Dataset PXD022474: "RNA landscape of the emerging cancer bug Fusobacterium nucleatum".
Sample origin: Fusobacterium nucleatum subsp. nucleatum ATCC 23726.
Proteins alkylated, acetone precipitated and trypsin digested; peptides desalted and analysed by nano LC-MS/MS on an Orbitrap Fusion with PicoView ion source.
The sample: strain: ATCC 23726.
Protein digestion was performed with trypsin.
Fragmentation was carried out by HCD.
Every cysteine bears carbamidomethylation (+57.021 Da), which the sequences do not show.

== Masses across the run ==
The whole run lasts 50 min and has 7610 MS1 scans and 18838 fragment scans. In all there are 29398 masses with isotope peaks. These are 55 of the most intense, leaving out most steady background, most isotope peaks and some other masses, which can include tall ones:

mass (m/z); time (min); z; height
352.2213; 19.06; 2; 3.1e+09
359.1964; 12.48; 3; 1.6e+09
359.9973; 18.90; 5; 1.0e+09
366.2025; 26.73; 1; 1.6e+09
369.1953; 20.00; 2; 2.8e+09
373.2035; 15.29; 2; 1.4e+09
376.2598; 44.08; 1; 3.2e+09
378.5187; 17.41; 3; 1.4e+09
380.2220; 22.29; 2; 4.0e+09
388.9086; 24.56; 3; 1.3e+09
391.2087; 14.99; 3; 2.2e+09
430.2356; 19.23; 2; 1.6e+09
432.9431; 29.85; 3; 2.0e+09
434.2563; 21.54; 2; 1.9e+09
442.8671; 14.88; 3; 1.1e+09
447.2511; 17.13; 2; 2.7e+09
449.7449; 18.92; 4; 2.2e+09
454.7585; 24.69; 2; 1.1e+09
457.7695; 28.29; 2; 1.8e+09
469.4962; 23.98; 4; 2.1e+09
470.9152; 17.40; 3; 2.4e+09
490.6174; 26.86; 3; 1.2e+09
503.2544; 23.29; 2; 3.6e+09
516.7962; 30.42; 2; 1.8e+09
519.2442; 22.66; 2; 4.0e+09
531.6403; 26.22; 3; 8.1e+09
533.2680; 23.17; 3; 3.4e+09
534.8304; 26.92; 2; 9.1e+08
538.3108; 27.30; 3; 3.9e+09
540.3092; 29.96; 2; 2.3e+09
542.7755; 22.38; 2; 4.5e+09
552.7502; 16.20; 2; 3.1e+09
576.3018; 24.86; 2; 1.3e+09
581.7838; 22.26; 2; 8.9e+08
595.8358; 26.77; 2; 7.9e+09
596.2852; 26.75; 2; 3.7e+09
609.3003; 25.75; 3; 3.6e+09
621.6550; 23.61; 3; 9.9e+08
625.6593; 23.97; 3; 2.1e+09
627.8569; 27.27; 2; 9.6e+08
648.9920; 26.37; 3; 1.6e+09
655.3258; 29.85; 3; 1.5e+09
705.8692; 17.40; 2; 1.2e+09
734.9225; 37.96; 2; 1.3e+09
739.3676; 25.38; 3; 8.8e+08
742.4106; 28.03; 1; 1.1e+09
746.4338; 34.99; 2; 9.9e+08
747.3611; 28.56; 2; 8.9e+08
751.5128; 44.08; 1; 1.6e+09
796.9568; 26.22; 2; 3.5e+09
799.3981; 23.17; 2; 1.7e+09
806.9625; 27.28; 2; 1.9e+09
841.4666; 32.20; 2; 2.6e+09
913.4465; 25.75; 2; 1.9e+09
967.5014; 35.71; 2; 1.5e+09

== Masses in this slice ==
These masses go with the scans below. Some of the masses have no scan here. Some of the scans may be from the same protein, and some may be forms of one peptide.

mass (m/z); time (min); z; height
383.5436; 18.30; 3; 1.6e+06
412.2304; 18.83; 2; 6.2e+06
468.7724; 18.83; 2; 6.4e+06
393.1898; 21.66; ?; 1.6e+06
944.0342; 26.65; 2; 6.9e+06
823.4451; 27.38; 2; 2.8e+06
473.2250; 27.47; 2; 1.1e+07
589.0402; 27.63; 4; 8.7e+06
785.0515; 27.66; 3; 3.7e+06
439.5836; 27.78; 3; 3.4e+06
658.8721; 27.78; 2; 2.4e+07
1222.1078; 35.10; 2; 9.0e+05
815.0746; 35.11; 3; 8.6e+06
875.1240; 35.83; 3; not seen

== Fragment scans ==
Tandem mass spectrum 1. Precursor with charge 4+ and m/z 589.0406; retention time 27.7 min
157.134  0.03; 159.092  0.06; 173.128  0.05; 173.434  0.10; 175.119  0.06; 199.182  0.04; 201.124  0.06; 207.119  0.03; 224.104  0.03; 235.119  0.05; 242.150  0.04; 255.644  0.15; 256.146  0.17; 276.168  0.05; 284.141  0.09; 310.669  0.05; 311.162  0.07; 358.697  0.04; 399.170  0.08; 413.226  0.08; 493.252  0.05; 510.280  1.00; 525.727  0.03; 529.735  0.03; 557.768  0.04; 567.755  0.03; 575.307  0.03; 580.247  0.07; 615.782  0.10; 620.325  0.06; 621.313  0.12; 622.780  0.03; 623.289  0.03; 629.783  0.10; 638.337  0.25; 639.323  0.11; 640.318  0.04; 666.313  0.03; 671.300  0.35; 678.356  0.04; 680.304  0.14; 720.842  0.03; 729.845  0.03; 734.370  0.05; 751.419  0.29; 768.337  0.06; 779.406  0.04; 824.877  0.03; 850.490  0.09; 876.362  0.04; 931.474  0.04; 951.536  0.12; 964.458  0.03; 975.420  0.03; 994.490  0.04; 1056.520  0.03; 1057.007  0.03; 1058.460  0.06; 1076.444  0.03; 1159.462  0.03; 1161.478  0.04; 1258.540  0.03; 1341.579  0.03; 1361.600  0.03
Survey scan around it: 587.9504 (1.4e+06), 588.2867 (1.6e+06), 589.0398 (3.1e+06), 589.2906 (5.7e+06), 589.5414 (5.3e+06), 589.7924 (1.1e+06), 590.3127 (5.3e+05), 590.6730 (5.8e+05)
Likeliest peptide: GSPWDLDRM[+15.9949]DGGVTVLQPHTR
Chance of being right: 0.90
Close rivals: none in contention
Annotation:
immonium W: 159.092
internal VT-CO: 173.128
y1: 175.119
internal VT: 201.124
y3++: 207.119
b3-H2O: 224.104
internal PH: 235.119
internal LQ: 242.150
y4++: 255.644
internal PW-CO: 256.146
y2: 276.168
internal PW: 284.141
y5-H2O++: 310.669
y5-NH3++: 311.162
internal PWD: 399.170
y3: 413.226
y4-NH3: 493.252
y4: 510.280
y5-H2O: 620.325
y5-NH3: 621.313
y5: 638.337
y6: 751.419
y7: 850.490
y8: 951.536
y18++: 1056.520

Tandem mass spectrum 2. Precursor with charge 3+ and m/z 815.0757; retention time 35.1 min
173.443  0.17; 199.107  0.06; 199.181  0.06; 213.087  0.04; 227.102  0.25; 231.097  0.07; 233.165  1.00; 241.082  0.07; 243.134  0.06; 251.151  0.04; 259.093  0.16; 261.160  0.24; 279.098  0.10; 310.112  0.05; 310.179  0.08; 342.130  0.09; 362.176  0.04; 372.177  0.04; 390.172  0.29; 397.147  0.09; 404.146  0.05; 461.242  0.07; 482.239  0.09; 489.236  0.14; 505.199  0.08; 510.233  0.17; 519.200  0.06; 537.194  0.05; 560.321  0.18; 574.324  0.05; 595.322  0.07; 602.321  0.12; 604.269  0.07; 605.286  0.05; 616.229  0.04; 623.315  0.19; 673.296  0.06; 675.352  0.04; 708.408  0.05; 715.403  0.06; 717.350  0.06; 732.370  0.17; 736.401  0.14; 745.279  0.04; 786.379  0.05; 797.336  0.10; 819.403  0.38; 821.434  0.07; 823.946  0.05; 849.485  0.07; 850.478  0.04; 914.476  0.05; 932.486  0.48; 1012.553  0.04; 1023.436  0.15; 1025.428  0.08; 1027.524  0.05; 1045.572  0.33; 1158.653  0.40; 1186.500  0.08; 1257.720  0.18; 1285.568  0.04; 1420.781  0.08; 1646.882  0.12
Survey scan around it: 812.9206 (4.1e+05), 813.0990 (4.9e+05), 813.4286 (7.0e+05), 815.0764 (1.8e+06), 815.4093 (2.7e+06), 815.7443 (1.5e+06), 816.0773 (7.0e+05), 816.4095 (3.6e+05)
Likeliest peptide: FIEEYDPEYVLILSGDHIYK
Chance of being right: 0.99
Close rivals: none in contention
Annotation:
internal PE-CO: 199.107
internal DP: 213.087
internal PE: 227.102
internal EE-CO: 231.097
a2: 233.165
internal EE-H2O: 241.082
internal IE: 243.134
internal HI: 251.151
internal EE: 259.093
b2: 261.160
internal YD: 279.098
y2: 310.179
internal DPE: 342.130
internal IEE: 372.177
internal SGDH: 397.147
internal PEYV: 489.236
y4: 560.321
internal PEYVL: 602.321
y5: 675.352
internal PEYVLI: 715.403
y6: 732.370
b6: 797.336
y7: 819.403
y14++: 823.946
y8-H2O: 914.476
y8: 932.486
b8: 1023.436
y9: 1045.572
y10: 1158.653
b9: 1186.500
y11: 1257.720
b10: 1285.568
y12: 1420.781
y14: 1646.882

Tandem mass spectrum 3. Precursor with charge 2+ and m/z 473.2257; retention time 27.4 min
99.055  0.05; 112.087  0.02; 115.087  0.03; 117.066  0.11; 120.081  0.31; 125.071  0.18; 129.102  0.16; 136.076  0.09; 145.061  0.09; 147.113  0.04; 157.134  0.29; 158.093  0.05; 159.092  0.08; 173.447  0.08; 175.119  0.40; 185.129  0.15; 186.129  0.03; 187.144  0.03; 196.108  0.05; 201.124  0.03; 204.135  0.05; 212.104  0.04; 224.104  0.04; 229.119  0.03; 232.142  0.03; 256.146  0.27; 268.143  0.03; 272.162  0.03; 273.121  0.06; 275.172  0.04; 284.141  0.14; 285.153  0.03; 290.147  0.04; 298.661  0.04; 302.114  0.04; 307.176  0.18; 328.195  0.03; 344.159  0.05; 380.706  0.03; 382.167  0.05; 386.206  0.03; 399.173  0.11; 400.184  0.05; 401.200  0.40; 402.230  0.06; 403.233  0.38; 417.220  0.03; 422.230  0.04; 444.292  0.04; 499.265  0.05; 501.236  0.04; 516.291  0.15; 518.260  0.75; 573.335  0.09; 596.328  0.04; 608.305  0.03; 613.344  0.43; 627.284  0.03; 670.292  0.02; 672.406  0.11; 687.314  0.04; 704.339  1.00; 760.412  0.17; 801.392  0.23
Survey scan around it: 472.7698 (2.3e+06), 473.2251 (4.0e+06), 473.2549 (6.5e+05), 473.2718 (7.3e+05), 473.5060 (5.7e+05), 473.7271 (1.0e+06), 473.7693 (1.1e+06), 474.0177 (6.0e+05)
Likeliest peptide: GSPWDLDR
Chance of being right: 0.99
Close rivals: none in contention
Annotation:
immonium R-NH3: 112.087
a2: 117.066
b2: 145.061
y1-NH3: 158.093
immonium W: 159.092
y1: 175.119
internal DL-CO: 201.124
b3-H2O: 224.104
internal DL: 229.119
internal PW-CO: 256.146
y2-NH3: 273.121
internal PW: 284.141
y2: 290.147
internal WD: 302.114
y5-NH3++: 344.159
y3-NH3: 386.206
y6++: 401.200
y3: 403.233
y4-NH3: 501.236
y4: 518.260
internal PWDLD: 627.284
y5-NH3: 687.314
y5: 704.339
y6: 801.392
Probably mixed in: TGIVEVIGR (2+, m/z 472.28): y2 232.142, b3 272.162, y4 444.292, y5 573.335, y6 672.406

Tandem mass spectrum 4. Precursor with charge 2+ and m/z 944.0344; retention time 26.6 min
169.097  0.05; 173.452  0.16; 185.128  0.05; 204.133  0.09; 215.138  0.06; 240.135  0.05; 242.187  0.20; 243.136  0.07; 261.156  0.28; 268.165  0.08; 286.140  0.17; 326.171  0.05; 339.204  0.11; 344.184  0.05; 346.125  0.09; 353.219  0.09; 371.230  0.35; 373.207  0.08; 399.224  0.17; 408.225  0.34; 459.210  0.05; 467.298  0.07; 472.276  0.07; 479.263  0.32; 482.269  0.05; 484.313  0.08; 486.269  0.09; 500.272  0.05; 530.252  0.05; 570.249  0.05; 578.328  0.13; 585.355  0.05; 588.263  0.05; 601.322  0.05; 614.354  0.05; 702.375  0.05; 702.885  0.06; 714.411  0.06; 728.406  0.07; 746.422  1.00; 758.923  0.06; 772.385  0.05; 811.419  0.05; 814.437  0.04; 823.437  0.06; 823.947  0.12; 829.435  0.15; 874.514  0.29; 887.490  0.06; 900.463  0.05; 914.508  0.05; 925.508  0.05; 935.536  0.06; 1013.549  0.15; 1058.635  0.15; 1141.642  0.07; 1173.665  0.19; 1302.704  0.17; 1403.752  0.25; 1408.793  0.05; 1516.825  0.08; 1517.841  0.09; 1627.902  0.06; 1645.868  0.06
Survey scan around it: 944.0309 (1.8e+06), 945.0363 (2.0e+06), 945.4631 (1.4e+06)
Likeliest peptide: LKELTEDLAKPAVAFGGK
Chance of being right: 0.50
Close rivals: LKELTEDIAKPAVAFGGK, probability 0.50
I/L variants: identical fragment masses.
Annotation (top candidate):
internal PA: 169.097
internal LA: 185.128
y2: 204.133
internal LT: 215.138
b2: 242.187
internal EL: 243.136
y3: 261.156
internal PAV: 268.165
internal ELT-H2O: 326.171
internal PAVA: 339.204
internal ELT: 344.184
internal TED: 346.125
b3-H2O: 353.219
b3: 371.230
y4: 408.225
internal LTED: 459.210
internal KELT: 472.276
y5: 479.263
b4: 484.313
internal PAVAF: 486.269
y6: 578.328
b5: 585.355
y14++: 702.375
b6: 714.411
y8: 746.422
y15++: 758.923
b7-H2O: 811.419
y16-H2O++: 814.437
y16++: 823.437
b7: 829.435
y9: 874.514
y17++: 887.490
p-NH3++: 935.536
b9: 1013.549
y11: 1058.635
b10: 1141.642
y12: 1173.665
y13: 1302.704
y14: 1403.752
b13: 1408.793
y15: 1516.825
y15 M+1: 1517.841
y16: 1645.868

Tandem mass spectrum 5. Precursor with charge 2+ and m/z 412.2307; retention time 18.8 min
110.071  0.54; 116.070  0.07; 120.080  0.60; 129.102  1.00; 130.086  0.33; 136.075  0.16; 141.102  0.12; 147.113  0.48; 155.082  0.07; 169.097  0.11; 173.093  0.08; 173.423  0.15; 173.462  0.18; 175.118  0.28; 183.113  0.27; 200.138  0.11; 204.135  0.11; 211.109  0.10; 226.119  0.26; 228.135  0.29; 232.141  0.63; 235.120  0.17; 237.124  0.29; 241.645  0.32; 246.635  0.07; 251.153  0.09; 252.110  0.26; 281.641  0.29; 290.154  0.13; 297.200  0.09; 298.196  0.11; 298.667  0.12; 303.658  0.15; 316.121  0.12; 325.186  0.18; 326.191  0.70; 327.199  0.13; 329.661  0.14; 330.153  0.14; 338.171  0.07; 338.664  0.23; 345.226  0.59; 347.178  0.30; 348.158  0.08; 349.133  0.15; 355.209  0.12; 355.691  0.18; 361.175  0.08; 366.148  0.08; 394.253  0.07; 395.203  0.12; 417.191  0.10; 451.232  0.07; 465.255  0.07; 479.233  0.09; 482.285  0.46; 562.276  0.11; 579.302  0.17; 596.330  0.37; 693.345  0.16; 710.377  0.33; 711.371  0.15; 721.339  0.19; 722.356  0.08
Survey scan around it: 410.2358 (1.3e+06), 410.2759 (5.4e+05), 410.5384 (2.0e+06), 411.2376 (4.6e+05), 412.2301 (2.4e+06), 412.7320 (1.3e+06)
Likeliest peptide: LNNHIGR
Chance of being right: 0.99
Close rivals: none in contention
Annotation:
immonium H: 110.071
y1: 175.118
a2: 200.138
b2-NH3: 211.109
b2: 228.135
y2: 232.141
y4++: 241.645
y5-NH3++: 290.154
y5++: 298.667
y3: 345.226
y6-NH3++: 347.178
y6++: 355.691
y4-NH3: 465.255
b4: 479.233
y4: 482.285
y5-NH3: 579.302
y5: 596.330
y6-NH3: 693.345
y6: 710.377

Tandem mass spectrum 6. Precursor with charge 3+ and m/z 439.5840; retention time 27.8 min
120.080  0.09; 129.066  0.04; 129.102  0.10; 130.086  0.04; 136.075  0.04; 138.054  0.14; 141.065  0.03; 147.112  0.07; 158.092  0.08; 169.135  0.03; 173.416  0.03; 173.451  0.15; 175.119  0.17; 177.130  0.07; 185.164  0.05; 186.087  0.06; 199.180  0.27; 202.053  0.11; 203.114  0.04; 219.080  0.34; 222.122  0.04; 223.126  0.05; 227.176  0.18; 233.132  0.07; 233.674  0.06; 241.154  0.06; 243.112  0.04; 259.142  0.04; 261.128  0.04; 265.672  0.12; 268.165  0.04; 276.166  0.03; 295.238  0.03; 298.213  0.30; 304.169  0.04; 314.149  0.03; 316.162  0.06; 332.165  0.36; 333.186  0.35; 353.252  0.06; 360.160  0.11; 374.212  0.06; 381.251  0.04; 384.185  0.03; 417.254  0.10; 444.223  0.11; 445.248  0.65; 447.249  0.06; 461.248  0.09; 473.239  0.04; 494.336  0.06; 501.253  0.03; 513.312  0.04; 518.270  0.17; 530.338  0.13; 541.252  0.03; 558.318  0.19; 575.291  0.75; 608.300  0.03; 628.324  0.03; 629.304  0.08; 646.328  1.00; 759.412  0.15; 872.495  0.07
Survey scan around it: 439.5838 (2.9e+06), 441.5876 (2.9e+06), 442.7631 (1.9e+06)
Likeliest peptide: IIAM[+15.9949]ILAGGQGTR
Chance of being right: 0.99
Close rivals: none in contention
Annotation:
internal AG: 129.066
y1-NH3: 158.092
y1: 175.119
internal GQ: 186.087
a2: 199.180
internal AM[+15.9949]: 219.080
y4-H2O++: 222.122
b2: 227.176
internal M[+15.9949]I-CO: 233.132
internal GGQ: 243.112
y2-NH3: 259.142
internal M[+15.9949]I: 261.128
y2: 276.166
b3: 298.213
internal AGGQ: 314.149
y3-NH3: 316.162
internal IAM[+15.9949]: 332.165
y3: 333.186
internal M[+15.9949]IL: 374.212
b4-CH4SO: 381.251
a4: 417.254
y4-NH3: 444.223
b4: 445.248
y4: 461.248
b5-CH4SO: 494.336
y5: 518.270
y6: 575.291
y7-H2O: 628.324
y7-NH3: 629.304
y7: 646.328
y8: 759.412
y9: 872.495

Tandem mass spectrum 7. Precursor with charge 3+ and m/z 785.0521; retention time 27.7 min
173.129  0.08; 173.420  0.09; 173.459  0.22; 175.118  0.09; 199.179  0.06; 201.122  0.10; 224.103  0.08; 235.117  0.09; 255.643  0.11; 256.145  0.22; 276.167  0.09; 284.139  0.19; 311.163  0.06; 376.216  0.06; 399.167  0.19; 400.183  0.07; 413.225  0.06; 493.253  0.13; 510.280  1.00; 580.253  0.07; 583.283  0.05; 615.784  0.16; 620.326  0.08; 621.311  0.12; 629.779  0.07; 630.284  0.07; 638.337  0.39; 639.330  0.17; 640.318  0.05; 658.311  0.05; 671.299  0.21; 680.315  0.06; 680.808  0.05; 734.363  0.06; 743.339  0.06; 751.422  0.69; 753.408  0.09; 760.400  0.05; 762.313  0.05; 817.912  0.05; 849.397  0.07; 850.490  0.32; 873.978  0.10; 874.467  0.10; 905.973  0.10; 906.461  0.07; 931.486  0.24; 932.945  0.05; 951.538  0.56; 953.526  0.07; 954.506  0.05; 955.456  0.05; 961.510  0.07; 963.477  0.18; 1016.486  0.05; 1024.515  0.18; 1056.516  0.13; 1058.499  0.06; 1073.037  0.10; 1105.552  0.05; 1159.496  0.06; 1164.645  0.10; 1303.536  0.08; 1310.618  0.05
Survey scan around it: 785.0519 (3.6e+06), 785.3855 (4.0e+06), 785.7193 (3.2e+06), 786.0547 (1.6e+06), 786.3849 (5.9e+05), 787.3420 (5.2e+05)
Same neutral mass as scan 1, at another charge and at about the same time. Shared peaks include scan 1's y3, y4, y4++, y5, y6, y7, y8 and y18++.
Likeliest peptide: GSPWDLDRM[+15.9949]DGGVTVLQPHTR
Chance of being right: 0.99
Close rivals: none in contention
Annotation:
internal VT-CO: 173.129
y1: 175.118
internal VT: 201.122
b3-H2O: 224.103
internal PH: 235.117
y4++: 255.643
internal PW-CO: 256.145
y2: 276.167
internal PW: 284.139
y5-NH3++: 311.163
y6++: 376.216
internal PWD: 399.167
y3: 413.225
y4-NH3: 493.253
y4: 510.280
y5-H2O: 620.326
y5-NH3: 621.311
y5: 638.337
y6: 751.422
b16-H2O++: 849.397
y7: 850.490
y16++: 905.973
y17-CH4SO++: 931.486
y8: 951.538
y17++: 963.477
y18-CH4SO++: 1024.515
y18++: 1056.516
y11: 1164.645
b12: 1303.536

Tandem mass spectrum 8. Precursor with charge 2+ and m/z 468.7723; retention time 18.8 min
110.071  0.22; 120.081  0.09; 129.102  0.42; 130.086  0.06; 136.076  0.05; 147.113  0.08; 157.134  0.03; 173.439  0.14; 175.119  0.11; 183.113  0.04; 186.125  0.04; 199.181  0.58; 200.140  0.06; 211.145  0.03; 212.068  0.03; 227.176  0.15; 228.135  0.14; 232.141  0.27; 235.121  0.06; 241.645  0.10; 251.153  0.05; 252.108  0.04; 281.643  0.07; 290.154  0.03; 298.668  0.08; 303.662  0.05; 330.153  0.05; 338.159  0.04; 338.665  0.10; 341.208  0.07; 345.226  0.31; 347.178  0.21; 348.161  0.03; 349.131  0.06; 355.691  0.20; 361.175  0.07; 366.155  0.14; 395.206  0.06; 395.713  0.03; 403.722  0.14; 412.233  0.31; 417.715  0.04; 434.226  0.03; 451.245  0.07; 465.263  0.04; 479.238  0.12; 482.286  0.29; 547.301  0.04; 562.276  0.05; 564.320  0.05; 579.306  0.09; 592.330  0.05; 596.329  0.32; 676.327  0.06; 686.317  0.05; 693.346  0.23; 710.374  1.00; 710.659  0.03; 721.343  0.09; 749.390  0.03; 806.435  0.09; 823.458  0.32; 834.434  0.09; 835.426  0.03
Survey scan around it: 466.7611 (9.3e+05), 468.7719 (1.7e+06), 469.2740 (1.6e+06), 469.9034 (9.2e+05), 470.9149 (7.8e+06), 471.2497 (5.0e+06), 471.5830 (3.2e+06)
Against scan 5, the neutral mass is about 113.08 Da heavier. The two peak together, so the shorter may have broken off the longer in the ion source. Shared peaks include scan 5's y2, y3, y4, y4++, y5, y5++, y6 and y6++. Shifted by that mass: scan 5's b4 to 592.330 (b5 here).
Likeliest peptide: ILNNHIGR
Chance of being right: 0.99
Close rivals: none in contention
Annotation:
immonium H: 110.071
y1: 175.119
a2: 199.181
internal LN-CO: 200.140
b2: 227.176
internal LN: 228.135
y2: 232.141
y4++: 241.645
internal HI: 251.153
internal NH: 252.108
y5-NH3++: 290.154
y5++: 298.668
y3: 345.226
y6-NH3++: 347.178
y6++: 355.691
internal NNH: 366.155
y7-NH3++: 403.722
y7++: 412.233
y4-NH3: 465.263
internal LNNH: 479.238
y4: 482.286
y5-NH3: 579.306
b5: 592.330
y5: 596.329
y6-NH3: 693.346
y6: 710.374
y7-NH3: 806.435
y7: 823.458

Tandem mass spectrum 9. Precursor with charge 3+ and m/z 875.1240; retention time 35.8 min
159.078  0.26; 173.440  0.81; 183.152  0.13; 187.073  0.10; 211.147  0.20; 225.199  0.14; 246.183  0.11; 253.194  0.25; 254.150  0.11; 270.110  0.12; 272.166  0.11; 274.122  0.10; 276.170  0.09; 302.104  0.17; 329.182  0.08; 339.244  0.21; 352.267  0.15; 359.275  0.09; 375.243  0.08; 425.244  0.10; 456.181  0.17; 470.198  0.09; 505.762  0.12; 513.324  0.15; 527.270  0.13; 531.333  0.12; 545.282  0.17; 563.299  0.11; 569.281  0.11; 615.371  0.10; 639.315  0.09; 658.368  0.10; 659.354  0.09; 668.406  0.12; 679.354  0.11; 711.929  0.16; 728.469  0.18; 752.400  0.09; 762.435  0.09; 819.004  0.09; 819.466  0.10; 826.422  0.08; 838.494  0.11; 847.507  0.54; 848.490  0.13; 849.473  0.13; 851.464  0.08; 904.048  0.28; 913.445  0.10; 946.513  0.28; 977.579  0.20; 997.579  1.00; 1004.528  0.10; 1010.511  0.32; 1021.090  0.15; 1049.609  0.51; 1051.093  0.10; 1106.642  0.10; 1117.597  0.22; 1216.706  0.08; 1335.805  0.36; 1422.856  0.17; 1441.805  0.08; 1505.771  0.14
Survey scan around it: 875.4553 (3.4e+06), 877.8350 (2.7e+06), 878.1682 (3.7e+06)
Likeliest peptide: DADATIGVFKVPLVDAPSFGIM[+15.9949]NTK via the M+1 peak
Chance of being right: 0.90
Close rivals: none in contention
Annotation:
a2: 159.078
b2: 187.073
b3: 302.104
b5-H2O: 456.181
y9++: 505.762
y12-H2O++: 639.315
y6: 679.354
y7: 826.422
y8: 913.445
y9-CH4SO: 946.513
y9: 1010.511
b11: 1117.597
y14: 1505.771

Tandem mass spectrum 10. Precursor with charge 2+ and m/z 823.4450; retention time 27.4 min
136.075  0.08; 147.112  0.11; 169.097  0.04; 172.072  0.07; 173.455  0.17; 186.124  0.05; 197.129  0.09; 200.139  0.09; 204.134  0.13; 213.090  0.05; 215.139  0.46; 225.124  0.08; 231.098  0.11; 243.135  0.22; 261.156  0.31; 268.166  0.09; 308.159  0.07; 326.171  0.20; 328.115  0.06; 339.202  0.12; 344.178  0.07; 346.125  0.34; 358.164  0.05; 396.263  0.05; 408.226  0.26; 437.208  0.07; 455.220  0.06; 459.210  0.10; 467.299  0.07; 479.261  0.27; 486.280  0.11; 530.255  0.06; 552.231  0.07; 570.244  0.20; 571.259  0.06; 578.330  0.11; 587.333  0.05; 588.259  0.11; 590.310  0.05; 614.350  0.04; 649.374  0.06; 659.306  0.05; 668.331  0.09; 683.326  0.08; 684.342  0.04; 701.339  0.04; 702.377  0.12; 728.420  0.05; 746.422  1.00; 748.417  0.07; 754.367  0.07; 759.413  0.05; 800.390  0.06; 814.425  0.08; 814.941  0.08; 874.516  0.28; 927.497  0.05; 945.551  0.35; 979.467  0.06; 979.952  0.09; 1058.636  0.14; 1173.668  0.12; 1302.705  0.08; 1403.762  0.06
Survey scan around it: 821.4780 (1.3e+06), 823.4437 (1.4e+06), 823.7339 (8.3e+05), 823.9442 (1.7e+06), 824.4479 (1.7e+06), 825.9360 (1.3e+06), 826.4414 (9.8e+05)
Likeliest peptide: ELTEDLAKPAVAFGGK
Chance of being right: 0.50
Close rivals: ELTEDIAKPAVAFGGK, probability 0.50
I/L variants: identical fragment masses.
Annotation (top candidate):
y1: 147.112
internal PA: 169.097
y2-H2O: 186.124
internal AK: 200.139
y2: 204.134
a2: 215.139
b2-H2O: 225.124
internal TE: 231.098
b2: 243.135
y3: 261.156
internal PAV: 268.166
b3-H2O: 326.171
internal TED-H2O: 328.115
internal PAVA: 339.202
b3: 344.178
internal TED: 346.125
internal EDL: 358.164
internal KPAV: 396.263
y4: 408.226
b4-H2O: 455.220
internal LTED: 459.210
y5: 479.261
b5-H2O: 570.244
y6: 578.330
y12++: 587.333
b5: 588.259
y7: 649.374
b6-H2O: 683.326
b6: 701.339
y14++: 702.377
y8: 746.422
b7-H2O: 754.367
p-H2O++: 814.425
p-NH3++: 814.941
y9: 874.516
y10: 945.551
y11: 1058.636
y12: 1173.668
y13: 1302.705
y14: 1403.762

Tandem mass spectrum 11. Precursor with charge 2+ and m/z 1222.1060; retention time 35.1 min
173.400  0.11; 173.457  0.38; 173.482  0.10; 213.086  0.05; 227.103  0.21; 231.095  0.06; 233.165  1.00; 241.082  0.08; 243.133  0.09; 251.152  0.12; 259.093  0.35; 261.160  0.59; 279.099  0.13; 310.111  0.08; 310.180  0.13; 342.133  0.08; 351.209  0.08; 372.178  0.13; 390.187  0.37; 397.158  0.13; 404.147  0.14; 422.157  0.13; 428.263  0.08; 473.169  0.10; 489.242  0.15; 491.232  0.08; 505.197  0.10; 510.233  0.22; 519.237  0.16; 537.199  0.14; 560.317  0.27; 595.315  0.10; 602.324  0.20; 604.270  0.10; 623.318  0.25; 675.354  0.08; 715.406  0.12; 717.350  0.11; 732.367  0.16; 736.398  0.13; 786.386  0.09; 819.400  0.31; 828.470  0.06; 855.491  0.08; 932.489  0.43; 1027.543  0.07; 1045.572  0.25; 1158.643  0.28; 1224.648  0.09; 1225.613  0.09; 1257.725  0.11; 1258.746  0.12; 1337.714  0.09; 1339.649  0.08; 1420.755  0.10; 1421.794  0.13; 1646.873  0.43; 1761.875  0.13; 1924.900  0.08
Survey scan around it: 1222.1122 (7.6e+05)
Same neutral mass as scan 2, in a different charge state and at about the same time. The peaks in common include scan 2's y5, y6, y7, y8, y9, y10, y11 and y14.
Likeliest peptide: FIEEYDPEYVLILSGDHIYK
Chance of being right: 0.99
Close rivals: none in contention
Annotation:
internal DP: 213.086
internal PE: 227.103
a2: 233.165
internal EE-H2O: 241.082
internal IE: 243.133
internal HI: 251.152
internal EE: 259.093
b2: 261.160
internal YD: 279.099
y2: 310.180
internal IEE: 372.178
internal EEY-H2O: 404.147
internal EEY: 422.157
internal EYDP: 505.197
b4: 519.237
y4: 560.317
y5: 675.354
internal PEYVLI: 715.406
y6: 732.367
y7: 819.400
y8: 932.489
y9-H2O: 1027.543
y9: 1045.572
y10: 1158.643
y11: 1257.725
y14: 1646.873
y15: 1761.875

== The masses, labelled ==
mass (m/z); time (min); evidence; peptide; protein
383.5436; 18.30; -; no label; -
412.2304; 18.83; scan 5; LNNHIGR; glgC
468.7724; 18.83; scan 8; ILNNHIGR; glgC
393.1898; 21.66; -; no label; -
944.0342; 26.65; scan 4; LKELTEDLAKPAVAFGGK (I or L uncertain); glgC
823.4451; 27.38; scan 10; ELTEDLAKPAVAFGGK (I or L uncertain); glgC
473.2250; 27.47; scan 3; GSPWDLDR; glgC
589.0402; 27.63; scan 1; GSPWDLDRM[+15.9949]DGGVTVLQPHTR; glgC
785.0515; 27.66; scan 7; GSPWDLDRM[+15.9949]DGGVTVLQPHTR; glgC
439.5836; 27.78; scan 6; IIAM[+15.9949]ILAGGQGTR; glgC
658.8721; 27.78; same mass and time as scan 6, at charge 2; IIAM[+15.9949]ILAGGQGTR; glgC
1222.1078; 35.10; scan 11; FIEEYDPEYVLILSGDHIYK; glgC
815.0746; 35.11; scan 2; FIEEYDPEYVLILSGDHIYK; glgC
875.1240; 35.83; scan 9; DADATIGVFKVPLVDAPSFGIM[+15.9949]NTK via the M+1 peak; glgC

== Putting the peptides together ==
- Scans 1, 2, 3, 4, 5, 6, 7, 8, 9, 10 and 11: 9 peptides of Glucose-1-phosphate adenylyltransferase (glgC, Q8RF63). These scans cover residues 8-38, 67-95, 116-135 and 149-173 of its 384 residues.